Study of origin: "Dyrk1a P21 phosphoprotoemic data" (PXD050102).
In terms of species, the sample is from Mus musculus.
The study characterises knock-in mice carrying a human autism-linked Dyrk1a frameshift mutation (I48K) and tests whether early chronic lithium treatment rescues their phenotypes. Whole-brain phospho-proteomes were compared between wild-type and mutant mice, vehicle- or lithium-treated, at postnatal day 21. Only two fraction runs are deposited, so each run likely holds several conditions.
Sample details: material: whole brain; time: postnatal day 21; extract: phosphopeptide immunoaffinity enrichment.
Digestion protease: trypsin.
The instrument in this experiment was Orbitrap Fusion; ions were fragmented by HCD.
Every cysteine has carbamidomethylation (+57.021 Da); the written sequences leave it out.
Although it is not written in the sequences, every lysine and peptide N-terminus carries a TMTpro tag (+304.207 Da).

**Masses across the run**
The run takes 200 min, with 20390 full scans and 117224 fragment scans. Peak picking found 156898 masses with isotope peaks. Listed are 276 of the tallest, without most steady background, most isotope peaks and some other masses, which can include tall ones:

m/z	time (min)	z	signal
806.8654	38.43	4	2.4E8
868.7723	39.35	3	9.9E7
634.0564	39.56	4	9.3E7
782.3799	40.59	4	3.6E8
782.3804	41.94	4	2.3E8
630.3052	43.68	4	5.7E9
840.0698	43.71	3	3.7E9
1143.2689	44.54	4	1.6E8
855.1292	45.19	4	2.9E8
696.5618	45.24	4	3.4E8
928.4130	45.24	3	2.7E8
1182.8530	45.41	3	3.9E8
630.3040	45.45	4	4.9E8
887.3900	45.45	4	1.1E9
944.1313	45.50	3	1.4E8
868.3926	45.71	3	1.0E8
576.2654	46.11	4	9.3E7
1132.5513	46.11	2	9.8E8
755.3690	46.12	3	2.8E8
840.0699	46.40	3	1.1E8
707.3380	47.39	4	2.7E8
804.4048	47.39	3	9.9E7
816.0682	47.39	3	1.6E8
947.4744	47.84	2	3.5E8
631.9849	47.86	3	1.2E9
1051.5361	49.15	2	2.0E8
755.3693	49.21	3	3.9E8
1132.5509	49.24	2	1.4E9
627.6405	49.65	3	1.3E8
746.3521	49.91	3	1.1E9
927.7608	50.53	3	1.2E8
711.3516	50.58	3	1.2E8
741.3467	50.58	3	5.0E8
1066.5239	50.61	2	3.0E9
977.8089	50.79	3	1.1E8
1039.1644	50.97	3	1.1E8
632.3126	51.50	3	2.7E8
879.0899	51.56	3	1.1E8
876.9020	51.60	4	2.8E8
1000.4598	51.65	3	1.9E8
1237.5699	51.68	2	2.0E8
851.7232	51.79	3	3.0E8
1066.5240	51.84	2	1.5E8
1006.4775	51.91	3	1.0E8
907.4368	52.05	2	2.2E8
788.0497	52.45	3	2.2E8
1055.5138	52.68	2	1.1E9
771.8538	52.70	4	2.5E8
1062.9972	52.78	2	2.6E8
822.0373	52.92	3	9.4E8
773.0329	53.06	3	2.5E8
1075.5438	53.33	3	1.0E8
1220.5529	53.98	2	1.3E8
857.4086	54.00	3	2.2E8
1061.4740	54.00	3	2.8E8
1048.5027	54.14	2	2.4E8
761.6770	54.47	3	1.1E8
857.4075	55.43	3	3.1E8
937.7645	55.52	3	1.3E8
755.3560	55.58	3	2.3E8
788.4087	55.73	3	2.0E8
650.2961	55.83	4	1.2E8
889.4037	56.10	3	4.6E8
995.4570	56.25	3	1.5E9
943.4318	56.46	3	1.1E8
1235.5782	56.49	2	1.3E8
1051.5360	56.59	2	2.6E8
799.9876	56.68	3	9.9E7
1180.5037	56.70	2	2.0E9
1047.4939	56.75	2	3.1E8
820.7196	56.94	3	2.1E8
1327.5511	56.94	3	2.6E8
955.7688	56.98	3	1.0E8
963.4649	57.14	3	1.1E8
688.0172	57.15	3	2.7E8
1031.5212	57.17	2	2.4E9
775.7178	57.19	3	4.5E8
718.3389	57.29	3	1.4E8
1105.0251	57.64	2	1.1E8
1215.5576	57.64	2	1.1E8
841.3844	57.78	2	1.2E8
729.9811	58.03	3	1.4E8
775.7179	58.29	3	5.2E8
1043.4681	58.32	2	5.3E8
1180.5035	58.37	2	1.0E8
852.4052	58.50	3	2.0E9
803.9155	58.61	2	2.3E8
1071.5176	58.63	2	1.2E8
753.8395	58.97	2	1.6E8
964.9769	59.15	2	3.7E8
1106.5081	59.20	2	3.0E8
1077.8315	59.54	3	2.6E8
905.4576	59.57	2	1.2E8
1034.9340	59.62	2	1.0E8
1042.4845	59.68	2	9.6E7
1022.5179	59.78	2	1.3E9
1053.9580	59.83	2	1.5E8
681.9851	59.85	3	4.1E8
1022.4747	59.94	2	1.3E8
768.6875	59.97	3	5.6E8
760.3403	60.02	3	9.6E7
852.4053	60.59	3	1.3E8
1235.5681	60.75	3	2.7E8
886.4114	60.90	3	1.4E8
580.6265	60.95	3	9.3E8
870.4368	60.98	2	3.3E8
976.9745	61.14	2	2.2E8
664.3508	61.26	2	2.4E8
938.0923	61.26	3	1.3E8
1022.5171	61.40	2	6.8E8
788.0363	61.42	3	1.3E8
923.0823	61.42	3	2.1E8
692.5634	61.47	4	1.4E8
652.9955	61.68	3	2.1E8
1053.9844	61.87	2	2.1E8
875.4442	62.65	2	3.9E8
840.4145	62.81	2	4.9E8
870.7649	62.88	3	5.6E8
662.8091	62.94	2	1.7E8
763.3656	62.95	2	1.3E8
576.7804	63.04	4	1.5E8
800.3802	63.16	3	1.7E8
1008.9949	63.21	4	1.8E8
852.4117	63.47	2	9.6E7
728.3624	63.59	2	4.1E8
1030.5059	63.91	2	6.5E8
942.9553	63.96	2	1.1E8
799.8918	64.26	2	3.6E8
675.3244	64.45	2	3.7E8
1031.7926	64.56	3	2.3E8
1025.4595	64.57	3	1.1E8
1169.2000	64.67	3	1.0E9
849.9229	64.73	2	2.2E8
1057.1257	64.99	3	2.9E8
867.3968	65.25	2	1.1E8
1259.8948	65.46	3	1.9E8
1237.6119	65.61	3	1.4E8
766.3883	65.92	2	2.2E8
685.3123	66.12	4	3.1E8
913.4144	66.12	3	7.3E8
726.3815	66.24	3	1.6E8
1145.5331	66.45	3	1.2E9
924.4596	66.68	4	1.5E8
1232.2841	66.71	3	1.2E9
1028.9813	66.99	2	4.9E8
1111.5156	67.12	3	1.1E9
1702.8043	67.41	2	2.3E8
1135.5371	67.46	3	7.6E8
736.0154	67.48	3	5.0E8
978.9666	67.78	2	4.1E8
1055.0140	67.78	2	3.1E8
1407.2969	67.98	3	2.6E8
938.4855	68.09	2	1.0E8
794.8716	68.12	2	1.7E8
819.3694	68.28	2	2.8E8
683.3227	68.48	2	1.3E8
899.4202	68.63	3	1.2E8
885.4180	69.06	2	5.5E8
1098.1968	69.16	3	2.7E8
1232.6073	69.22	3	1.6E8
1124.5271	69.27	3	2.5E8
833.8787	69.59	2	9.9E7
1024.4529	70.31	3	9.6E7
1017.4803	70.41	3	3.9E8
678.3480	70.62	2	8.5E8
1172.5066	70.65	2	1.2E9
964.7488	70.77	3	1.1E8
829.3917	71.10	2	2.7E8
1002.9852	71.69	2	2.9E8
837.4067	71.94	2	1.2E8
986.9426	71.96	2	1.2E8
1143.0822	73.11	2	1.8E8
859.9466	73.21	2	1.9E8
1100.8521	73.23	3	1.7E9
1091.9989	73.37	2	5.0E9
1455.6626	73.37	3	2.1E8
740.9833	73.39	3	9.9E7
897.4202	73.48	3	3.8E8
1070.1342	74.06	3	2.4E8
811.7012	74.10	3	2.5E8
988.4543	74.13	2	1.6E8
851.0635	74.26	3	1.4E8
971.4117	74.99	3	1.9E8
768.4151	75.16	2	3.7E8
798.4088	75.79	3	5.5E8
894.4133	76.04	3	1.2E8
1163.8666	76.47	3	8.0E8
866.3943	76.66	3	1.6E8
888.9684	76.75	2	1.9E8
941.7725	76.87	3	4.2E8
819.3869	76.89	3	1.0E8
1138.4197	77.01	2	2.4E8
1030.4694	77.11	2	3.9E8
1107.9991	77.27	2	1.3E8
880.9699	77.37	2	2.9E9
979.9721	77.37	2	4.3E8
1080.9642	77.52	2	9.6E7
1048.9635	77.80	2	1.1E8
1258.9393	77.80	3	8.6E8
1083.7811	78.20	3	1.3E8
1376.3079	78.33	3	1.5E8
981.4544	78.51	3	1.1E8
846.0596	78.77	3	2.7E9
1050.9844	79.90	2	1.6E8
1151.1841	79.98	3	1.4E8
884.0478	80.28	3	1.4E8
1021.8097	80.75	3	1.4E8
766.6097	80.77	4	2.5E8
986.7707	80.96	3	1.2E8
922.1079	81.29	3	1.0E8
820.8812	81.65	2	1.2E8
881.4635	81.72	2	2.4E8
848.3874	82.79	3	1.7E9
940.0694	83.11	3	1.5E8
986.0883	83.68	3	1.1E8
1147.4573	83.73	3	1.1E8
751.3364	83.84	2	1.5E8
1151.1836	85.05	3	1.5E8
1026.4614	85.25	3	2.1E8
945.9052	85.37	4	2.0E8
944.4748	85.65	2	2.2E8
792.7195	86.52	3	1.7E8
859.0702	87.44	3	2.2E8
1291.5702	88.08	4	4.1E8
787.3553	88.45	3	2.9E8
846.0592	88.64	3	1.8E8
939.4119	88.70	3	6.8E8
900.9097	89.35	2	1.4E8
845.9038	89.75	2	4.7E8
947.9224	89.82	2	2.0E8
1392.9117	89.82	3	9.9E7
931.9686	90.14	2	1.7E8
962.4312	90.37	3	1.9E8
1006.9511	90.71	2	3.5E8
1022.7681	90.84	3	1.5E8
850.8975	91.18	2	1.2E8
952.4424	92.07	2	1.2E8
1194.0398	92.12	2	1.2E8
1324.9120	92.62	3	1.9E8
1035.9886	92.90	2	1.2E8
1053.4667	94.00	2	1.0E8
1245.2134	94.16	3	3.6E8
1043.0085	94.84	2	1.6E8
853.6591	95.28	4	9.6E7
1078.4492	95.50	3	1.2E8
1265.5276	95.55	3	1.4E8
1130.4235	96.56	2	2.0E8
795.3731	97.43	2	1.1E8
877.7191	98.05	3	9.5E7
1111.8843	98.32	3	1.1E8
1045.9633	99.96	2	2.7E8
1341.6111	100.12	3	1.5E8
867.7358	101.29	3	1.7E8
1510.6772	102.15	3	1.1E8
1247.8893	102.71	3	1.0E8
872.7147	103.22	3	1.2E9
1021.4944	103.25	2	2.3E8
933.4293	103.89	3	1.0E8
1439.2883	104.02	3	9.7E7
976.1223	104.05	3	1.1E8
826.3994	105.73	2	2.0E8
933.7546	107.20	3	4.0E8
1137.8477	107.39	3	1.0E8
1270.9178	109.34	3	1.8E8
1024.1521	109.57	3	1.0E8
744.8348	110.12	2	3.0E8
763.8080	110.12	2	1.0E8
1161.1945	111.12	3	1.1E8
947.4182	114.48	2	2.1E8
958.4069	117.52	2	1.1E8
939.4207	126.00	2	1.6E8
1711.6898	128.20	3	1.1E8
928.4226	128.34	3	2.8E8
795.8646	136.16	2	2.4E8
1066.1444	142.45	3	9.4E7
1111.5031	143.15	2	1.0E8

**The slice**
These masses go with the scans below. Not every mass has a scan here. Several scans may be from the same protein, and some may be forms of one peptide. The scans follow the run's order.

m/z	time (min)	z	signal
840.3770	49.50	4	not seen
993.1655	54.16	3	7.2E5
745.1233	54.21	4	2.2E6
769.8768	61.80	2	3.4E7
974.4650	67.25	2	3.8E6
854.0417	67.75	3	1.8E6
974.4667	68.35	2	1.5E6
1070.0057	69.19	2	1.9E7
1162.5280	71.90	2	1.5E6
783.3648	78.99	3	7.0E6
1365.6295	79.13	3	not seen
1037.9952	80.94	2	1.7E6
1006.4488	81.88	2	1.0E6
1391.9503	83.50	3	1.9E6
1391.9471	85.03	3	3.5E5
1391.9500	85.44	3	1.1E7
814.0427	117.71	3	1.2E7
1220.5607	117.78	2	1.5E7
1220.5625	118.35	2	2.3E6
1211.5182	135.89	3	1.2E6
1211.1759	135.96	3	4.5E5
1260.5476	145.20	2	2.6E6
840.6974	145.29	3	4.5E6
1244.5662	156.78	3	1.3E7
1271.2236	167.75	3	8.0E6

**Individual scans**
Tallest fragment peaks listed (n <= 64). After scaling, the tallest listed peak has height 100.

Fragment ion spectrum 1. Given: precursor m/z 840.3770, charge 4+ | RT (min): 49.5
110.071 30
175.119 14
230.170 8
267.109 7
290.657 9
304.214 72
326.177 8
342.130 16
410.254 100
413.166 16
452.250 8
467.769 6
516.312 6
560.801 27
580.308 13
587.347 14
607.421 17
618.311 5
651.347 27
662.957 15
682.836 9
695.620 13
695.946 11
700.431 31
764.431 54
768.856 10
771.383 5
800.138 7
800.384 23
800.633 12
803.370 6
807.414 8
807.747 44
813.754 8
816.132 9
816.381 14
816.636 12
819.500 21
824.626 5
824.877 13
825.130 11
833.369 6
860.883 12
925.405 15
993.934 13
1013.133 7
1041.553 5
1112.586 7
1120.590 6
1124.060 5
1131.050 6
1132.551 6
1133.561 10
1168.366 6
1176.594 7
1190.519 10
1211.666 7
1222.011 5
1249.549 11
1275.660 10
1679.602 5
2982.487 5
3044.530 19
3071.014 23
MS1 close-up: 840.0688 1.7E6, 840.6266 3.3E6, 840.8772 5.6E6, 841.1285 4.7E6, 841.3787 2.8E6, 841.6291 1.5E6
Peptide candidates: {"VSCLENLSPQGGDTGDDPT[+79.9663]QDT[+79.9663]KR": 0.10, "VSCLENLS[+79.9663]PQGGDT[+79.9663]GDDPTQDTKR": 0.10, "VSCLENLSPQGGDT[+79.9663]GDDPT[+79.9663]QDTKR": 0.05, "VSCLENLSPQGGDT[+79.9663]GDDPTQDT[+79.9663]KR": 0.05}
Localization is not certain.
Protein: Uncharacterized protein (B430212C06Rik, Q8BQS0), if the peptide is right
Annotation for the leading candidate:
175.119	y1
607.421	y2
304.214	y2++
651.347	b3
764.431	b4
1120.590	b7

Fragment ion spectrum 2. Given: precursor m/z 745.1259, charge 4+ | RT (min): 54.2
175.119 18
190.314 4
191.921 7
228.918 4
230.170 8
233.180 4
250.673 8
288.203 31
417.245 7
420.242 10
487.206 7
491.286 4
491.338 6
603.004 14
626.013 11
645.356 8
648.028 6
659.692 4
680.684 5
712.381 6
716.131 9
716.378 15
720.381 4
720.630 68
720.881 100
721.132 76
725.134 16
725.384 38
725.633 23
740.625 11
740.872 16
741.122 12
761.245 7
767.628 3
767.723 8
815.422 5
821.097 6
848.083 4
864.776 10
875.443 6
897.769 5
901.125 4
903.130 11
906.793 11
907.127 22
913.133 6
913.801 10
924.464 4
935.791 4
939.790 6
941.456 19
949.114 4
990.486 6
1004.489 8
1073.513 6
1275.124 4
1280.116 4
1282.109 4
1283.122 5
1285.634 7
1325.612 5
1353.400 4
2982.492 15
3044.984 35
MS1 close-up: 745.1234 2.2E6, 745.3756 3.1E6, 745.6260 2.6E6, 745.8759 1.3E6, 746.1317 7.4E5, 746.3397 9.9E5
Peptide candidates: {"DQQGQELKRDS[+79.9663]ETEVEELR": 0.99}
Protein: Oxidation resistance protein 1 (Oxr1, Q4KMM3)
Annotation:
175.119	y1
288.203	y2
417.245	y3
645.356	y5
875.443	y7
1004.489	y8
420.242	b1
990.486	b6
603.004	b10+++
1073.513	y9-H3PO4
720.630	prec-H3PO4++++
740.625	prec-H2O++++
740.872	prec-NH3++++
487.206	EVEE internal
720.881	prec-H3PO4++++ isotope
721.132	prec-H3PO4++++ 2nd isotope
741.122	prec-NH3++++ isotope

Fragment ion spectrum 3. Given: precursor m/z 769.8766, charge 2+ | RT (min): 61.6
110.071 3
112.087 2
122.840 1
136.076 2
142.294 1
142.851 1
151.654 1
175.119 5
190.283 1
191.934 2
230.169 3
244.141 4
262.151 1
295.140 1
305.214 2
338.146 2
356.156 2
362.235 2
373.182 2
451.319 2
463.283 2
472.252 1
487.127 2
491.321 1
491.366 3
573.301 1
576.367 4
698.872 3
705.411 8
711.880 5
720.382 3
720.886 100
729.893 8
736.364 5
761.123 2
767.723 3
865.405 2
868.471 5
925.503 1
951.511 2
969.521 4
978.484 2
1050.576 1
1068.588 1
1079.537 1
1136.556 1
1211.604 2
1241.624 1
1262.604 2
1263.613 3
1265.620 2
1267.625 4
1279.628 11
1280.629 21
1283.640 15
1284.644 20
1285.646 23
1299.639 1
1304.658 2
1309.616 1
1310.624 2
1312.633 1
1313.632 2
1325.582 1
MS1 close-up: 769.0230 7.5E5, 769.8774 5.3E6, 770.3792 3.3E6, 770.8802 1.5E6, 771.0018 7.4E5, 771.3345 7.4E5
Peptide candidates: {"GTIEYTVES[+79.9663]R": 0.99}
Protein: Oxidation resistance protein 1 (Oxr1, Q4KMM3)
Annotation:
175.119	y1
362.235	b1
463.283	b2
576.367	b3
705.411	b4
868.471	b5
969.521	b6
1068.588	b7
244.141	y2-H3PO4
373.182	y3-H3PO4
472.252	y4-H3PO4
573.301	y5-H3PO4
736.364	y6-H3PO4
865.405	y7-H3PO4
978.484	y8-H3PO4
1079.537	y9-H3PO4
951.511	b6-H2O
1050.576	b7-H2O
720.886	prec-H3PO4++
112.087	imm. R-NH3
136.076	imm. Y
305.214	tag ion

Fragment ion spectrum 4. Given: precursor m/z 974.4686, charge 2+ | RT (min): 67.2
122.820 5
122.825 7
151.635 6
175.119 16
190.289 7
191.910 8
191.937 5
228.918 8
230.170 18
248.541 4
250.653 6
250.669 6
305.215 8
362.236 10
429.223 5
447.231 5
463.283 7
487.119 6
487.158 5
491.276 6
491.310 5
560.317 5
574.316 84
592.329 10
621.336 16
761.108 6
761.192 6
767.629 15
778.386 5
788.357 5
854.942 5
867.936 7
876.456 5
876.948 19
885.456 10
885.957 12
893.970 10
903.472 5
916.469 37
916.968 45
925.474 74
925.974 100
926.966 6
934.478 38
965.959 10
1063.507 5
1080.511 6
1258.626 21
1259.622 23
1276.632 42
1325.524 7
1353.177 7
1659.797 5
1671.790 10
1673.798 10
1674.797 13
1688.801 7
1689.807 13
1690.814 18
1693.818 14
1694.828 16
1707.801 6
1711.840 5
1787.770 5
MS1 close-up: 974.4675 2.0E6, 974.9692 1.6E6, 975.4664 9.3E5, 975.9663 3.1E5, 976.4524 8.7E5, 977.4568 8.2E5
Peptide candidates: {"GET[+79.9663]PVNSTM[+15.9949]SIGQAR": 0.90}
Protein: Guanine nucleotide-binding protein G(I)/G(S)/G(O) subunit gamma-3 (Gng3, P63216)
Annotation:
175.119	y1
778.386	y7
1080.511	y10
1276.632	y12
362.236	b1
491.276	b2
1258.626	y12-H2O
574.316	b3-H3PO4
463.283	a2
925.474	prec-H3PO4++
305.215	tag ion
925.974	prec-H3PO4++ isotope
1259.622	y12-H2O isotope

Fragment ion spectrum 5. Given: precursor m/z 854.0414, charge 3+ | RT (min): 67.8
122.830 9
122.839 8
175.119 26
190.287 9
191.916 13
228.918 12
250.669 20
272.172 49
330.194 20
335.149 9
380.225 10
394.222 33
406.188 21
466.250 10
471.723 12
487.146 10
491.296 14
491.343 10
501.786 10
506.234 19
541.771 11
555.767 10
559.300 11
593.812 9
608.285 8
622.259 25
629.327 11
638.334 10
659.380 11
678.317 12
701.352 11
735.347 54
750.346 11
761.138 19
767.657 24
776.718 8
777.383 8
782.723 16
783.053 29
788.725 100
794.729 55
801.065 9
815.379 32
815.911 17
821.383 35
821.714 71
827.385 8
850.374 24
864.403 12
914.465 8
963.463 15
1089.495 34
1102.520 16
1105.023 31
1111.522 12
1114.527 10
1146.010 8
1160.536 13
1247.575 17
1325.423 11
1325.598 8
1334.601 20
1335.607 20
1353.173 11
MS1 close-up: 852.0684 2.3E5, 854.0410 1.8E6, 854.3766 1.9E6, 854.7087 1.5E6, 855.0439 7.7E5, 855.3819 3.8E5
Peptide candidates: {"RES[+79.9663]QGSVSSAGS[+79.9663]LDLSEACR": 0.98}
Protein: Regulator of G-protein signaling 12 (Rgs12, Q8CGE9)
Annotation:
175.119	y1
335.149	y2
406.188	y3
622.259	y5
735.347	y6
850.374	y7
963.463	y8
471.723	b5++
608.285	b8++
1089.495	y10-H3PO4
1160.536	y11-H3PO4
1247.575	y12-H3PO4
1334.601	y13-H3PO4
659.380	b3-H3PO4
330.194	b3-H3PO4++
394.222	b4-H3PO4++
466.250	b6-H3PO4++
506.234	b6-H2O++
1111.522	b7-NH3
555.767	b7-H2O++
559.300	b8-H3PO4++
638.334	b10-H3PO4++
678.317	b10-H2O++
750.346	b12-H3PO4++
864.403	b14-H3PO4++
821.383	prec-H3PO4+++
821.714	prec-H3PO4+++ isotope
1335.607	y13-H3PO4 isotope

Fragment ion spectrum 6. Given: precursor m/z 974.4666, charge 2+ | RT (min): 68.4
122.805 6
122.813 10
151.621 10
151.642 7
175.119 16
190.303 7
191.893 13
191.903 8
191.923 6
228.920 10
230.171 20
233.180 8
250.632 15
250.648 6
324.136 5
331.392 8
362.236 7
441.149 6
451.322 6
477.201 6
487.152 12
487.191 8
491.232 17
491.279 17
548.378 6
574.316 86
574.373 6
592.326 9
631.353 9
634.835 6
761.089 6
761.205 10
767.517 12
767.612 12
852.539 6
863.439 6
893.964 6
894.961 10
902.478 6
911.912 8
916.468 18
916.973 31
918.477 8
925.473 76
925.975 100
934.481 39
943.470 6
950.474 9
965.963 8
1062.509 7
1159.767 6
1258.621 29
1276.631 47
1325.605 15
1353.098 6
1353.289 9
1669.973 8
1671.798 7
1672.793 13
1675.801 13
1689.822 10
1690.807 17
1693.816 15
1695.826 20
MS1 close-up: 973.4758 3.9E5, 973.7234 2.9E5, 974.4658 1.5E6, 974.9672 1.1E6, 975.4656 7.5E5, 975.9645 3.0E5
Peptide candidates: {"GETPVNS[+79.9663]TM[+15.9949]SIGQAR": 0.50, "GETPVNST[+79.9663]M[+15.9949]SIGQAR": 0.25, "GET[+79.9663]PVNSTM[+15.9949]SIGQAR": 0.25}
Localization is not certain.
Protein: Guanine nucleotide-binding protein G(I)/G(S)/G(O) subunit gamma-3 (Gng3, P63216)
Annotation for the leading candidate:
175.119	y1
631.353	y6
362.236	b1
491.279	b2
592.326	b3
1062.509	y10-H3PO4
1258.621	y12-H3PO4
574.316	b3-H2O
925.473	prec-H3PO4++
925.975	prec-H3PO4++ isotope

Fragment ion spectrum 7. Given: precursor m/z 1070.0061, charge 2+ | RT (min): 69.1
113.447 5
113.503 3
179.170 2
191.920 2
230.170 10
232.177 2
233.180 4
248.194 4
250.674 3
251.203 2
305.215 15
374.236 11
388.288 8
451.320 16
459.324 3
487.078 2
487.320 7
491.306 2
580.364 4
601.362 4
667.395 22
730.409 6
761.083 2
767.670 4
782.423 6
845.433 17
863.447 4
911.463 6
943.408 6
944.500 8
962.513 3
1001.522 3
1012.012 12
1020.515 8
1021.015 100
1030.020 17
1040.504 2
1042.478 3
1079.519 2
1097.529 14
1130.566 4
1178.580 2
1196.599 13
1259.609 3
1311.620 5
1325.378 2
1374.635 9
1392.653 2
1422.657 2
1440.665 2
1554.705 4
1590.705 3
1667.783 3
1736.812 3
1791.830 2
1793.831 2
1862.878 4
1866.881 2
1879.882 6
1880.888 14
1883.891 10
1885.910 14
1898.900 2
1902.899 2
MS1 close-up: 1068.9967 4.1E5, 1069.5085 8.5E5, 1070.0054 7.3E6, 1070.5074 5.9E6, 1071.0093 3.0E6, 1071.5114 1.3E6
Peptide candidates: {"S[+79.9663]LNEDVGEEDSEK": 0.99}
Protein: Regulator of G-protein signaling 12 (Rgs12, Q8CGE9)
Annotation:
451.320	y1
580.364	y2
667.395	y3
782.423	y4
911.463	y5
1040.504	y6
1097.529	y7
1196.599	y8
1311.620	y9
1440.665	y10
1554.705	y11
1667.783	y12
943.408	b5
1042.478	b6
1079.519	y7-H2O
1178.580	y8-H2O
1422.657	y10-H2O
487.320	b2-H3PO4
601.362	b3-H3PO4
730.409	b4-H3PO4
845.433	b5-H3PO4
944.500	b6-H3PO4
1001.522	b7-H3PO4
1130.566	b8-H3PO4
1259.609	b9-H3PO4
1374.635	b10-H3PO4
1590.705	b12-H3PO4
1021.015	prec-H3PO4++
305.215	tag ion

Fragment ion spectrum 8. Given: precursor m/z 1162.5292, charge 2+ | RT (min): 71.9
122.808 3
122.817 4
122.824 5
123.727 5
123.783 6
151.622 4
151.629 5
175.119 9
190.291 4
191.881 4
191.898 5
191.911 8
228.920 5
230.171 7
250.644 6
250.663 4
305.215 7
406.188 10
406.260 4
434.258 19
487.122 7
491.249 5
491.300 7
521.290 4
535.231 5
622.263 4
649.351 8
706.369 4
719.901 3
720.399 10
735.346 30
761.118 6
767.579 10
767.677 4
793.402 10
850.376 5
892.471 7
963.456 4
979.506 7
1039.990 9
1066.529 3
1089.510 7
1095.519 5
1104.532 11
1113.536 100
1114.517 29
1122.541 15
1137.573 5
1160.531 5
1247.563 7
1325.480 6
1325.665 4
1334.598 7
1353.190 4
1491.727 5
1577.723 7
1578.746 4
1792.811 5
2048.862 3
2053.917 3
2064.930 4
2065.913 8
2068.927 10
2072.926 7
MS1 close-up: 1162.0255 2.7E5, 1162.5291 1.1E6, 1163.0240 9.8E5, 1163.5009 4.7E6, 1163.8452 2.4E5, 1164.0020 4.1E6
Against scan 5, this peptide measures about 236.06 Da lighter. The peaks in common include that scan's y1, y3, y5, y6, y7 and y8.
Peptide candidates: {"ESQGSVSSAGS[+79.9663]LDLSEACR": 0.99}
Protein: Regulator of G-protein signaling 12 (Rgs12, Q8CGE9)
Annotation:
175.119	y1
406.188	y3
535.231	y4
622.263	y5
735.346	y6
850.376	y7
963.456	y8
434.258	b1
521.290	b2
649.351	b3
706.369	b4
793.402	b5
892.471	b6
979.506	b7
1066.529	b8
1137.573	b9
1089.510	y10-H3PO4
1160.531	y11-H3PO4
1247.563	y12-H3PO4
1334.598	y13-H3PO4
1577.723	y16-H3PO4
1792.811	y18-H3PO4
1491.727	b13-H3PO4
406.260	a1
1113.536	prec-H3PO4++
305.215	tag ion

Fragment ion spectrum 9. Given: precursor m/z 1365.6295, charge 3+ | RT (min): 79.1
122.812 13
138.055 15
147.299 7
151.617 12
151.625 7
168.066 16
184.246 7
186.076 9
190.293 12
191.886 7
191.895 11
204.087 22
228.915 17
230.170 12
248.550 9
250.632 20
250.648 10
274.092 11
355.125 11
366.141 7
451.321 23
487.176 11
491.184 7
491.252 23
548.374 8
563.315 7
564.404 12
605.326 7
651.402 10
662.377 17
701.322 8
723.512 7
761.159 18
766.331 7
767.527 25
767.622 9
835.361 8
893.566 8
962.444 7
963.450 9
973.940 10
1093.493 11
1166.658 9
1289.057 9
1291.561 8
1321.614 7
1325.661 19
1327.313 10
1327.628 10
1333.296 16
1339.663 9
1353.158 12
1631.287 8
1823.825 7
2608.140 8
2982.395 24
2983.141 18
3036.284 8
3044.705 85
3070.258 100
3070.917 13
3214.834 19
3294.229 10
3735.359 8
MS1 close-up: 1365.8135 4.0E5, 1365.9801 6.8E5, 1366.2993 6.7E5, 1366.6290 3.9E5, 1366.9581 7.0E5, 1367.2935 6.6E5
Peptide candidates: {"GQDNQDSSHQESSLQQEAGEDSVS[+79.9663]SGETVELK as its M+1 isotope": 0.15, "GQDNQDSSHQESSLQQEAGEDS[+79.9663]VSSGETVELK as its M+1 isotope": 0.15, "GQDNQDSSHQES[+79.9663]SLQQEAGEDSVSSGETVELK as its M+1 isotope": 0.10, "GQDNQDSSHQESS[+79.9663]LQQEAGEDSVSSGETVELK as its M+1 isotope": 0.10}
Localization is not certain.
Protein: Oxidation resistance protein 1 (Oxr1, Q4KMM3), if the peptide is right
Annotation for the leading candidate:
451.321	y1
564.404	y2
893.566	y5
1166.658	y8
605.326	b3
962.444	b6
701.322	b10++
1093.493	b17-NH3++
963.450	b6 isotope

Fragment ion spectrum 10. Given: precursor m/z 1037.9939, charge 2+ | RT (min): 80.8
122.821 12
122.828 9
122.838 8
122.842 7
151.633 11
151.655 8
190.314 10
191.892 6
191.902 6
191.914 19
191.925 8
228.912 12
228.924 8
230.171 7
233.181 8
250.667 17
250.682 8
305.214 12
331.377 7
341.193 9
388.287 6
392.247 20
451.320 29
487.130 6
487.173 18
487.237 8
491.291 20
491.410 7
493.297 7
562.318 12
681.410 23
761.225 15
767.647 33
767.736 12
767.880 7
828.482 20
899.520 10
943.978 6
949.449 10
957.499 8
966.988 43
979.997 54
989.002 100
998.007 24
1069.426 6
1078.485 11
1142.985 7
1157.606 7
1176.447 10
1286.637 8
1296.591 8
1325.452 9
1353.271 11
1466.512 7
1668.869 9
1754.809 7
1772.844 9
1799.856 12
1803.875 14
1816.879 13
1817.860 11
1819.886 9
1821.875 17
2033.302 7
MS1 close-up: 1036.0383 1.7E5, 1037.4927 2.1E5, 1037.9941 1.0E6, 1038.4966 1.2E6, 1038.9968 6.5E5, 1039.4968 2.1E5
Peptide candidates: {"STS[+79.9663]EEEEAFTEK": 0.95}
Protein: Oxidation resistance protein 1 (Oxr1, Q4KMM3)
Annotation:
451.320	y1
681.410	y3
828.482	y4
899.520	y5
1157.606	y7
1286.637	y8
392.247	b1
493.297	b2
1176.447	b7
562.318	b3-H3PO4
949.449	b6-H3PO4
1078.485	b7-H3PO4
1296.591	b9-H3PO4
989.002	prec-H3PO4++
305.214	tag ion

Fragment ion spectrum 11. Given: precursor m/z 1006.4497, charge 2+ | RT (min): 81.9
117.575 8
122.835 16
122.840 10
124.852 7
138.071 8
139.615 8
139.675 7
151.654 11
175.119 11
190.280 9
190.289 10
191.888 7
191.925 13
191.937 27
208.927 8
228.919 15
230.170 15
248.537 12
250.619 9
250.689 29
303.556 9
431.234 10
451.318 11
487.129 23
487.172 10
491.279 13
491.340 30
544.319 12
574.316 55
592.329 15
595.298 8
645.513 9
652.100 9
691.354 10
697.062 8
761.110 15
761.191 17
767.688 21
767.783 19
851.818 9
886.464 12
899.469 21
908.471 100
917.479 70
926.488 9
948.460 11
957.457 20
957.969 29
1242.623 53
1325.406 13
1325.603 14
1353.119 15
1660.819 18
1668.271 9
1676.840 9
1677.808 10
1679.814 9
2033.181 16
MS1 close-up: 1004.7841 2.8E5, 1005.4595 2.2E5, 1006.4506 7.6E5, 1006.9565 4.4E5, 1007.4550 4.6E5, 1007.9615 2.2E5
Peptide candidates: {"GET[+79.9663]PVNS[+79.9663]TMSIGQAR": 0.45, "GET[+79.9663]PVNSTMS[+79.9663]IGQAR": 0.20, "GET[+79.9663]PVNST[+79.9663]MSIGQAR": 0.15}
Localization is not certain.
Protein: Guanine nucleotide-binding protein G(I)/G(S)/G(O) subunit gamma-3 (Gng3, P63216)
Annotation for the leading candidate:
175.119	y1
431.234	y4
544.319	y5
491.279	b2
1242.623	y12-H3PO4
574.316	b3-H3PO4
957.457	prec-H3PO4++

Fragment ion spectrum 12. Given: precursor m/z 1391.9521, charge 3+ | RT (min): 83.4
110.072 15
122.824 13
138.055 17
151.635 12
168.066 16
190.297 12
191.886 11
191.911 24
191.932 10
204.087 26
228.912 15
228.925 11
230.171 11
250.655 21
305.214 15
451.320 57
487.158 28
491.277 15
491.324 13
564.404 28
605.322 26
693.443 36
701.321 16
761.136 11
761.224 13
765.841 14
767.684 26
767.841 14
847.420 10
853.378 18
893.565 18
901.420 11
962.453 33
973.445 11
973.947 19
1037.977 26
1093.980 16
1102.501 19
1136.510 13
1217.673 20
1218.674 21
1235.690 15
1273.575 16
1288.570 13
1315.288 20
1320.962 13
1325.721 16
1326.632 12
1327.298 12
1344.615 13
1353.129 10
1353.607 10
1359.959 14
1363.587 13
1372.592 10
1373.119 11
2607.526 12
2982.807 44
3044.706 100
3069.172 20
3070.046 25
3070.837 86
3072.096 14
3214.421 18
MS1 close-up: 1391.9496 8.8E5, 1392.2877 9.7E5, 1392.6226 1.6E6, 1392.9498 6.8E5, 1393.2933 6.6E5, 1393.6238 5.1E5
Peptide candidates: {"GQDNQDSSHQESSLQQEAGEDS[+79.9663]VSS[+79.9663]GETVELK": 0.50, "GQDNQDSSHQESSLQQEAGEDS[+79.9663]VS[+79.9663]SGETVELK": 0.30}
Localization is not certain.
Protein: Oxidation resistance protein 1 (Oxr1, Q4KMM3), if the peptide is right
Annotation for the leading candidate:
451.320	y1
564.404	y2
693.443	y3
893.565	y5
605.322	b3
847.420	b5
962.453	b6
1136.510	b8
1273.575	b9
701.321	b10++
765.841	b11++
973.445	b15++
1235.690	y9-H3PO4
110.072	imm. H
305.214	tag ion
973.947	b15++ isotope

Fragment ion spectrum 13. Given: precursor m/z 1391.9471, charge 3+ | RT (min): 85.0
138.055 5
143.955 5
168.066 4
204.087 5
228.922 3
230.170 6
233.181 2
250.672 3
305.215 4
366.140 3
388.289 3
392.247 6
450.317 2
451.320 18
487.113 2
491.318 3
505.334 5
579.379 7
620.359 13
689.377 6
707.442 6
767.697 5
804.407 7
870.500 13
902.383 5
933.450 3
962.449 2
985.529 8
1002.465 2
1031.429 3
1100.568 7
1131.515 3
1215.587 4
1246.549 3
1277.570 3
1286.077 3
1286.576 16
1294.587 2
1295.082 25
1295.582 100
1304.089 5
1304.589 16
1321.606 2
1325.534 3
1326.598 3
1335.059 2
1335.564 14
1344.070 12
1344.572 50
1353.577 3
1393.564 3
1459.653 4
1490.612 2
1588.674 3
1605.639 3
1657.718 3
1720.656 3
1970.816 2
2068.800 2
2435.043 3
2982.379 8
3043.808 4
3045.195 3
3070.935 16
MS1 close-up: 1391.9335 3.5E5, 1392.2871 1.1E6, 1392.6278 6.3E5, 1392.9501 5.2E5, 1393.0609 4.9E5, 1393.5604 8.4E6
Peptide candidates: none found

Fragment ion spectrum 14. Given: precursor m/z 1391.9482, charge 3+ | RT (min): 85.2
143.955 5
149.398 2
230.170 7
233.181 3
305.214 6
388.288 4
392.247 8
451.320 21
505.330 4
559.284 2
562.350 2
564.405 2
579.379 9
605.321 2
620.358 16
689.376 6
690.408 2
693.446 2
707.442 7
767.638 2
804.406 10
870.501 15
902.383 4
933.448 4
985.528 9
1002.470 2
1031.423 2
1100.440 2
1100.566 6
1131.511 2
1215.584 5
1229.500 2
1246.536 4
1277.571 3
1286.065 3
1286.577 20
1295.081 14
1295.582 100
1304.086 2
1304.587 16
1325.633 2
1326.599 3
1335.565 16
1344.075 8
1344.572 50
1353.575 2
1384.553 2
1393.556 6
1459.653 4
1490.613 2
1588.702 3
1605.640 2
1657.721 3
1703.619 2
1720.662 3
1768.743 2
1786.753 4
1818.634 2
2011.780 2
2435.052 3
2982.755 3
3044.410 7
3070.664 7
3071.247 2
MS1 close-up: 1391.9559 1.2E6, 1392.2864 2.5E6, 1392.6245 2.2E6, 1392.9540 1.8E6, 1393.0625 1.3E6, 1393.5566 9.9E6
Peptide candidates: not identified

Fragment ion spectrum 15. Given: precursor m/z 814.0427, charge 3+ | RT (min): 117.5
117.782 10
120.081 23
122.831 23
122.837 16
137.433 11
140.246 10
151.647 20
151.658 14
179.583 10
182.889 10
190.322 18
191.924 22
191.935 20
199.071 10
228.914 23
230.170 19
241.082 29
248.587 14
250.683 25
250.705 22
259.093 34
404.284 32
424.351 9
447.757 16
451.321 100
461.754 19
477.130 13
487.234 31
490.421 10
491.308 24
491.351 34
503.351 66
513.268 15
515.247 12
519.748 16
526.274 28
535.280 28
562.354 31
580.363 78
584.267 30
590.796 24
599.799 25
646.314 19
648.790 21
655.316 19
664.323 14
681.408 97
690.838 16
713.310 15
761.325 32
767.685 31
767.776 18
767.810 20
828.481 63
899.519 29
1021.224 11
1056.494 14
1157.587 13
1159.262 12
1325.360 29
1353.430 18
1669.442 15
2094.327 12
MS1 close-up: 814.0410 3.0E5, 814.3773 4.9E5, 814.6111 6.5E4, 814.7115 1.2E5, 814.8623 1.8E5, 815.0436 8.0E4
Peptide candidates: {"VVSS[+79.9663]TS[+79.9663]EEEEAFTEK": 0.30, "VVSS[+79.9663]T[+79.9663]SEEEEAFTEK": 0.15, "VVS[+79.9663]S[+79.9663]TSEEEEAFTEK": 0.15, "VVS[+79.9663]STS[+79.9663]EEEEAFTEK": 0.15}
Localization is not certain.
Protein: Oxidation resistance protein 1 (Oxr1, Q4KMM3), if the peptide is right
Annotation for the leading candidate:
451.321	y1
580.363	y2
681.408	y3
828.481	y4
899.519	y5
404.284	b1
503.351	b2
562.354	y2-H2O
1056.494	b7-H3PO4
120.081	imm. F

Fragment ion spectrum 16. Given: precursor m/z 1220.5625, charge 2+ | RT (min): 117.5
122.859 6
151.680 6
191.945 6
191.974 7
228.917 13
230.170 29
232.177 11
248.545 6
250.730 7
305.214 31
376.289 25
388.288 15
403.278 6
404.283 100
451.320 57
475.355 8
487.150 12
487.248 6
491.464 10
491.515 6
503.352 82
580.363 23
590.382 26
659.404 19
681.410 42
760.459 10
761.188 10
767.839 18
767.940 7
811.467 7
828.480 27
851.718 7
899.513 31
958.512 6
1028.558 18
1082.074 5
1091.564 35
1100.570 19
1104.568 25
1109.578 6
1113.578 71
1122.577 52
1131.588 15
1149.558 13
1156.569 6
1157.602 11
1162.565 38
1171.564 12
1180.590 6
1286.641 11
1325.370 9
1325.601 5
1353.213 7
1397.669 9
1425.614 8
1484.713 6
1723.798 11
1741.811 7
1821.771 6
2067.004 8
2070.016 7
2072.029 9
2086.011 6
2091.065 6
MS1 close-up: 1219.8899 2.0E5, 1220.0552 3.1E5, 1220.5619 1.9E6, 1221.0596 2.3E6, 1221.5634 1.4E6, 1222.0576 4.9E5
Compared with scan 10, this peptide measures about 365.14 Da heavier. Recurring here: scan 10's y1, y3, y4, y5, y7 and y8.
Peptide candidates: {"VVSS[+79.9663]TS[+79.9663]EEEEAFTEK": 0.75, "VVSST[+79.9663]S[+79.9663]EEEEAFTEK": 0.25}
Localization is not certain.
Protein: Oxidation resistance protein 1 (Oxr1, Q4KMM3)
Annotation for the leading candidate:
451.320	y1
580.363	y2
681.410	y3
828.480	y4
899.513	y5
1028.558	y6
1157.602	y7
1286.641	y8
404.283	b1
503.352	b2
590.382	b3
1397.669	y9-H2O
1484.713	y10-H3PO4
659.404	b4-H3PO4
760.459	b5-H3PO4
376.289	a1
475.355	a2
1171.564	prec-H3PO4++
305.214	tag ion

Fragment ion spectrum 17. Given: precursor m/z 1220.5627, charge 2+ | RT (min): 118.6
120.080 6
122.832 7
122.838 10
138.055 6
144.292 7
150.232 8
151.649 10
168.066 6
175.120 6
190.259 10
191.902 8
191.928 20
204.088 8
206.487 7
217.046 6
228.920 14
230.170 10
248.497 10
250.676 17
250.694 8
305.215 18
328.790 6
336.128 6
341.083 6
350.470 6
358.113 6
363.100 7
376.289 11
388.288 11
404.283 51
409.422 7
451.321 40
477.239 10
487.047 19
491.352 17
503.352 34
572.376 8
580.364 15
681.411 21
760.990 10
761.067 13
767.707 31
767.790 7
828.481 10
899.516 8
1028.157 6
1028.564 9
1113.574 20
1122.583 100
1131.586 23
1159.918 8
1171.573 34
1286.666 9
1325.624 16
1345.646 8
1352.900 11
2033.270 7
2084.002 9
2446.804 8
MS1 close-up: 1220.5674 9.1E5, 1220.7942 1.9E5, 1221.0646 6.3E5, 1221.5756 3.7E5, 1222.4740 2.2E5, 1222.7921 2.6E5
Peptide candidates: {"VVS[+79.9663]S[+79.9663]TSEEEEAFTEK": 0.40, "VVS[+79.9663]STS[+79.9663]EEEEAFTEK": 0.25, "VVS[+79.9663]ST[+79.9663]SEEEEAFTEK": 0.20, "VVSS[+79.9663]TS[+79.9663]EEEEAFTEK": 0.05}
Localization is not certain.
Protein: Oxidation resistance protein 1 (Oxr1, Q4KMM3)
Annotation for the leading candidate:
451.321	y1
580.364	y2
681.411	y3
828.481	y4
899.516	y5
1028.564	y6
404.283	b1
503.352	b2
572.376	b3-H3PO4
376.289	a1
1171.573	prec-H3PO4++
120.080	imm. F
305.215	tag ion

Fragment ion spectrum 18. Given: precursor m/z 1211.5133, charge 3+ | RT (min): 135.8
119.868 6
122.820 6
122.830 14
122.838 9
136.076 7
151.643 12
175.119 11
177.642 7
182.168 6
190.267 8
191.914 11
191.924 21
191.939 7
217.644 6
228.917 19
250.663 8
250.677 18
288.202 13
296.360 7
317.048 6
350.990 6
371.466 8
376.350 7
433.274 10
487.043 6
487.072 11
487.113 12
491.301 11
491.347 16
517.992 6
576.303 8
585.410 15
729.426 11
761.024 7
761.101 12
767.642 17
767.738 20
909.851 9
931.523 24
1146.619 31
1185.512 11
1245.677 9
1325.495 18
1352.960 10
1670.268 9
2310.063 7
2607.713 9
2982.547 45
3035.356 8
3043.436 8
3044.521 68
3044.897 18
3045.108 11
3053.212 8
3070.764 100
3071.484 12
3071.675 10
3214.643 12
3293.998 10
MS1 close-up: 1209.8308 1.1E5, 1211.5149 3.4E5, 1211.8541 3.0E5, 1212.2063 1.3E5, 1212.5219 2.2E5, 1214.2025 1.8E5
Peptide candidates: {"QNS[+79.9663]LNDECCQS[+79.9663]DLEDNVSQGSSDALLLR as its M+1 isotope": 0.65, "QNS[+79.9663]LNDECCQS[+79.9663]DLEDN[+0.9840]VSQGSSDALLLR": 0.10, "QNS[+79.9663]LNDECCQ[+0.9840]S[+79.9663]DLEDNVSQGSSDALLLR": 0.10}
A deamidated peptide is hard to tell from a heavier isotope of the unmodified one.
Protein: BTB/POZ domain-containing protein KCTD8 (Kctd8, Q50H33)
Annotation for the leading candidate:
175.119	y1
288.202	y2
585.410	y5
931.523	y9
1146.619	y11
1245.677	y12
433.274	b1
1185.512	b7
729.426	b4-H3PO4

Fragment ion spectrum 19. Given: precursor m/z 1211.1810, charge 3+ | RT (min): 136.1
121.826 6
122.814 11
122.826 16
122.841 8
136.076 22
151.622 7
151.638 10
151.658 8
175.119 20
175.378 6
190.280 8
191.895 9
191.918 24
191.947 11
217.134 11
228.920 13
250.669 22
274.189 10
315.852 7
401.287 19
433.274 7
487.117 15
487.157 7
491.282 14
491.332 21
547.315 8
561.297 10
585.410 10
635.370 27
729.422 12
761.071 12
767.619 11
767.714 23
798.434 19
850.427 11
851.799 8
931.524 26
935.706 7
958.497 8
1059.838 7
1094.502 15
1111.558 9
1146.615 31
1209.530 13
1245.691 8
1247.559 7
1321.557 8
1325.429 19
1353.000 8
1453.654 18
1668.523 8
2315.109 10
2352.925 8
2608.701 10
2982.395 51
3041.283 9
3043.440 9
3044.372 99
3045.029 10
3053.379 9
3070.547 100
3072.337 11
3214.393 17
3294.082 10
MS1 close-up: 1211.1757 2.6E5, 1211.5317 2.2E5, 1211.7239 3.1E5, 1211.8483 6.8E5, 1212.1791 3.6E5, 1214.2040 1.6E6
Peptide candidates: {"QNS[+79.9663]LNDECCQS[+79.9663]DLEDNVSQGSSDALLLR": 0.90}
Protein: BTB/POZ domain-containing protein KCTD8 (Kctd8, Q50H33)
Annotation:
175.119	y1
401.287	y3
585.410	y5
931.524	y9
1146.615	y11
1245.691	y12
433.274	b1
547.315	b2
850.427	y16-NH3++
729.422	b4-H3PO4
958.497	b6-H3PO4
1247.559	b8-H3PO4

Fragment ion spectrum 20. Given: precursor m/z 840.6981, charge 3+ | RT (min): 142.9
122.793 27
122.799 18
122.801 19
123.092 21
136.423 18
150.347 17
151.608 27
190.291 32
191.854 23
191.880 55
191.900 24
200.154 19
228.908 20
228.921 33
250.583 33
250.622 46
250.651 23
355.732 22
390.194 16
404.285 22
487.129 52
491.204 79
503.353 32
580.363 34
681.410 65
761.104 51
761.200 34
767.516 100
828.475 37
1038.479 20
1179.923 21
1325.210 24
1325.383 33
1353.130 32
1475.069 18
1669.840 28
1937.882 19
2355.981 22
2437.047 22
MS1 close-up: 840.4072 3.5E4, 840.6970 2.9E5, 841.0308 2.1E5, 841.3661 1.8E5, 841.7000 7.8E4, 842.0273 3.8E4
Peptide candidates: {"VVS[+79.9663]S[+79.9663]TS[+79.9663]EEEEAFTEK": 0.30, "VVS[+79.9663]S[+79.9663]T[+79.9663]SEEEEAFTEK": 0.15, "VVSS[+79.9663]T[+79.9663]S[+79.9663]EEEEAFTEK": 0.15, "VVS[+79.9663]ST[+79.9663]S[+79.9663]EEEEAFTEK": 0.15}
Localization is not certain.
Protein: Oxidation resistance protein 1 (Oxr1, Q4KMM3), if the peptide is right
Annotation for the leading candidate:
580.363	y2
681.410	y3
828.475	y4
404.285	b1
503.353	b2

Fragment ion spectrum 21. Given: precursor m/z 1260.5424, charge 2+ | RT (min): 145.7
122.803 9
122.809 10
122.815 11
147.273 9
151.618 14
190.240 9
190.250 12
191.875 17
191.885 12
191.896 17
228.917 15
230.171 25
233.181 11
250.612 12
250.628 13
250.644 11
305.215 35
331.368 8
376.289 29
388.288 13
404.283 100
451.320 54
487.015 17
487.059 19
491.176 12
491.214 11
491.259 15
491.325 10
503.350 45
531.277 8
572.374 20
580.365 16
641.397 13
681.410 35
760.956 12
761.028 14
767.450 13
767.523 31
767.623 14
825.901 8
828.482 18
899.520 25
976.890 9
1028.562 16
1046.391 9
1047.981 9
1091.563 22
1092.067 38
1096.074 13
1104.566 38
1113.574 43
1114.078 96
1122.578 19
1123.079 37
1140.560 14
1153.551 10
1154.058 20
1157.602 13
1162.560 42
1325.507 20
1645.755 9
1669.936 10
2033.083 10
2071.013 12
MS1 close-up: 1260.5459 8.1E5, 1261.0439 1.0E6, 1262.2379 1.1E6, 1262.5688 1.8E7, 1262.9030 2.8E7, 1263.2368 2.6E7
Peptide candidates: {"VVS[+79.9663]S[+79.9663]TS[+79.9663]EEEEAFTEK": 0.40, "VVS[+79.9663]S[+79.9663]T[+79.9663]SEEEEAFTEK": 0.30, "VVS[+79.9663]ST[+79.9663]S[+79.9663]EEEEAFTEK": 0.25, "VVSS[+79.9663]T[+79.9663]S[+79.9663]EEEEAFTEK": 0.05}
Localization is not certain.
Protein: Oxidation resistance protein 1 (Oxr1, Q4KMM3)
Annotation for the leading candidate:
451.320	y1
580.365	y2
681.410	y3
828.482	y4
899.520	y5
1028.562	y6
1157.602	y7
404.283	b1
503.350	b2
1140.560	y7-NH3
572.374	b3-H3PO4
376.289	a1
305.215	tag ion

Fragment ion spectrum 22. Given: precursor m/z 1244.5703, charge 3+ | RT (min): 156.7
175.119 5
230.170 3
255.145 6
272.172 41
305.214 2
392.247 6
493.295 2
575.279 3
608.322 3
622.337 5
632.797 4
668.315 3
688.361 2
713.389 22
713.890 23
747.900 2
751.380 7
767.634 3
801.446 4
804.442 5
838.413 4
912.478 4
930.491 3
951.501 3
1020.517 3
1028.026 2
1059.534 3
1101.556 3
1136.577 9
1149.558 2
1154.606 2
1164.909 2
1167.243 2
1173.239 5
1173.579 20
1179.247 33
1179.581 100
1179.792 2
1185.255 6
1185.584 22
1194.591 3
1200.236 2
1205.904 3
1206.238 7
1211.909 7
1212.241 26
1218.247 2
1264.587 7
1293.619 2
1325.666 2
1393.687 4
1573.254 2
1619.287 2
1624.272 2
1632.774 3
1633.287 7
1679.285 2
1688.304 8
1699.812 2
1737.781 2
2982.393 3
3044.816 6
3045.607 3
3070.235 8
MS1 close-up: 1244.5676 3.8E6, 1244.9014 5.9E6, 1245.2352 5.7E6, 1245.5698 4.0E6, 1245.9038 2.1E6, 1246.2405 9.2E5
Peptide candidates: {"STEESLS[+79.9663]EDAFTESELS[+79.9663]PIREELLSSEPR": 0.99}
Protein: Oxidation resistance protein 1 (Oxr1, Q4KMM3)
Annotation:
175.119	y1
272.172	y2
575.279	y5
688.361	y6
801.446	y7
930.491	y8
1059.534	y9
608.322	y10++
713.389	y12++
392.247	b1
493.295	b2
622.337	b3
751.380	b4
838.413	b5
951.501	b6
255.145	y2-NH3
912.478	y8-H2O
747.900	y13-H3PO4++
804.442	y14-H3PO4++
1136.577	y20-H3PO4++
1020.517	b7-H3PO4
1149.558	b8-H3PO4
1264.587	b9-H3PO4
1211.909	prec-H3PO4+++
305.214	tag ion
713.890	y12++ isotope
1212.241	prec-H3PO4+++ isotope

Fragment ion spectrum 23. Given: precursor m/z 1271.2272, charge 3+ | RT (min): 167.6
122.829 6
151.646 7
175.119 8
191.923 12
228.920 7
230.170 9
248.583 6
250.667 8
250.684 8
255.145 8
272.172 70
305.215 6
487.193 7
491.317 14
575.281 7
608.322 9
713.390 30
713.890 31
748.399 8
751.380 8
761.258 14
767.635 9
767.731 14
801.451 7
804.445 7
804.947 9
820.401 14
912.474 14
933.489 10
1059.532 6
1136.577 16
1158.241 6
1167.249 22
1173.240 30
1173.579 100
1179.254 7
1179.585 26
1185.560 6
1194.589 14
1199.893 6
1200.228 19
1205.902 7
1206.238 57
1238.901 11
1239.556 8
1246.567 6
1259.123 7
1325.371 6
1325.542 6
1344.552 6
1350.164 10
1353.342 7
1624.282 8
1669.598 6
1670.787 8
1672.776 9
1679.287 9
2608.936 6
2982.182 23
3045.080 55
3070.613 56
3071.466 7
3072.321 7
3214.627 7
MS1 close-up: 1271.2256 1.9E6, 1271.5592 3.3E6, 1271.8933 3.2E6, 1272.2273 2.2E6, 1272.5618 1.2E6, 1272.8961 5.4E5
Against scan 22, this peptide measures about 79.97 Da heavier. The peaks in common include that scan's b4, y1, y2, y5, y7, y9, y10++ and y12++.
Peptide candidates: {"STEES[+79.9663]LS[+79.9663]EDAFTESELS[+79.9663]PIREELLSSEPR": 0.85}
Protein: Oxidation resistance protein 1 (Oxr1, Q4KMM3)
Annotation:
175.119	y1
272.172	y2
575.281	y5
801.451	y7
1059.532	y9
608.322	y10++
713.390	y12++
1185.560	y20++
751.380	b4
255.145	y2-NH3
912.474	y8-H2O
804.445	y14-H3PO4++
1136.577	y20-H3PO4++
820.401	b5-H3PO4
933.489	b6-H3PO4
1344.552	b9-H3PO4
305.215	tag ion
713.890	y12++ isotope
804.947	y14-H3PO4++ isotope

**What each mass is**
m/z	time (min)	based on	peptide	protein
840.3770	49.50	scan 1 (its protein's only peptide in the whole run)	VSCLENLSPQGGDTGDDPT[+79.9663]QDT[+79.9663]KR (only a guess)	Uncharacterized protein (Q8BQS0), if the peptide is right (rests on one peptide)
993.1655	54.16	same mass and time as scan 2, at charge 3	DQQGQELKRDS[+79.9663]ETEVEELR	Oxr1
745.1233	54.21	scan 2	DQQGQELKRDS[+79.9663]ETEVEELR	Oxr1
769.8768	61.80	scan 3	GTIEYTVES[+79.9663]R	Oxr1
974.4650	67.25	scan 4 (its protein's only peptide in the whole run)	GET[+79.9663]PVNSTM[+15.9949]SIGQAR	Gng3 (rests on one peptide)
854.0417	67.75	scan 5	RES[+79.9663]QGSVSSAGS[+79.9663]LDLSEACR	Rgs12
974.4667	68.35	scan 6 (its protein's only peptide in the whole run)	GETPVNS[+79.9663]TM[+15.9949]SIGQAR (site uncertain)	Gng3 (rests on one peptide)
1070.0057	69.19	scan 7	S[+79.9663]LNEDVGEEDSEK	Rgs12
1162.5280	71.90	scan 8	ESQGSVSSAGS[+79.9663]LDLSEACR	Rgs12
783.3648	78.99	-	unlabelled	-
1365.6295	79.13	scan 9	GQDNQDSSHQESSLQQEAGEDSVS[+79.9663]SGETVELK as its M+1 isotope (only a guess)	Oxr1, if the peptide is right
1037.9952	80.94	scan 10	STS[+79.9663]EEEEAFTEK	Oxr1
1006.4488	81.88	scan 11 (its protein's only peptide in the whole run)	GET[+79.9663]PVNS[+79.9663]TMSIGQAR (site uncertain)	Gng3 (rests on one peptide)
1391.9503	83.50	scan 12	GQDNQDSSHQESSLQQEAGEDS[+79.9663]VSS[+79.9663]GETVELK (only a guess)	Oxr1, if the peptide is right
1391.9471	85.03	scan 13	unlabelled	-
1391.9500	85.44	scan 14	unlabelled	-
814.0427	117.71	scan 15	VVSS[+79.9663]TS[+79.9663]EEEEAFTEK (only a guess)	Oxr1, if the peptide is right
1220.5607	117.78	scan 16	VVSS[+79.9663]TS[+79.9663]EEEEAFTEK (site uncertain)	Oxr1
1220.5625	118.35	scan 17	VVS[+79.9663]S[+79.9663]TSEEEEAFTEK (site uncertain)	Oxr1
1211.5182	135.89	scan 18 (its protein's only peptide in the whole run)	QNS[+79.9663]LNDECCQS[+79.9663]DLEDNVSQGSSDALLLR as its M+1 isotope (uncertain)	Kctd8 (rests on one peptide)
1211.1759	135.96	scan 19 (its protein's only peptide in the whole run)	QNS[+79.9663]LNDECCQS[+79.9663]DLEDNVSQGSSDALLLR	Kctd8 (rests on one peptide)
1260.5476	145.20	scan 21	VVS[+79.9663]S[+79.9663]TS[+79.9663]EEEEAFTEK (site uncertain)	Oxr1
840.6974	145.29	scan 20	VVS[+79.9663]S[+79.9663]TS[+79.9663]EEEEAFTEK (only a guess)	Oxr1, if the peptide is right
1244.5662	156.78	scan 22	STEESLS[+79.9663]EDAFTESELS[+79.9663]PIREELLSSEPR	Oxr1
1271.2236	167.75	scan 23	STEES[+79.9663]LS[+79.9663]EDAFTESELS[+79.9663]PIREELLSSEPR	Oxr1

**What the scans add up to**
- Scans 2, 3, 10, 16, 17, 21, 22 and 23: 5 peptides of Oxidation resistance protein 1 (Oxr1, Q4KMM3). These scans cover residues 96-105, 199-213, 330-358 and 478-496 of its 866 residues. Scans 9, 12, 15 and 20 may belong here too.
- Scans 5, 7 and 8: 3 peptides of Regulator of G-protein signaling 12 (Rgs12, Q8CGE9). These scans cover residues 879-891 and 932-951 of its 1381 residues.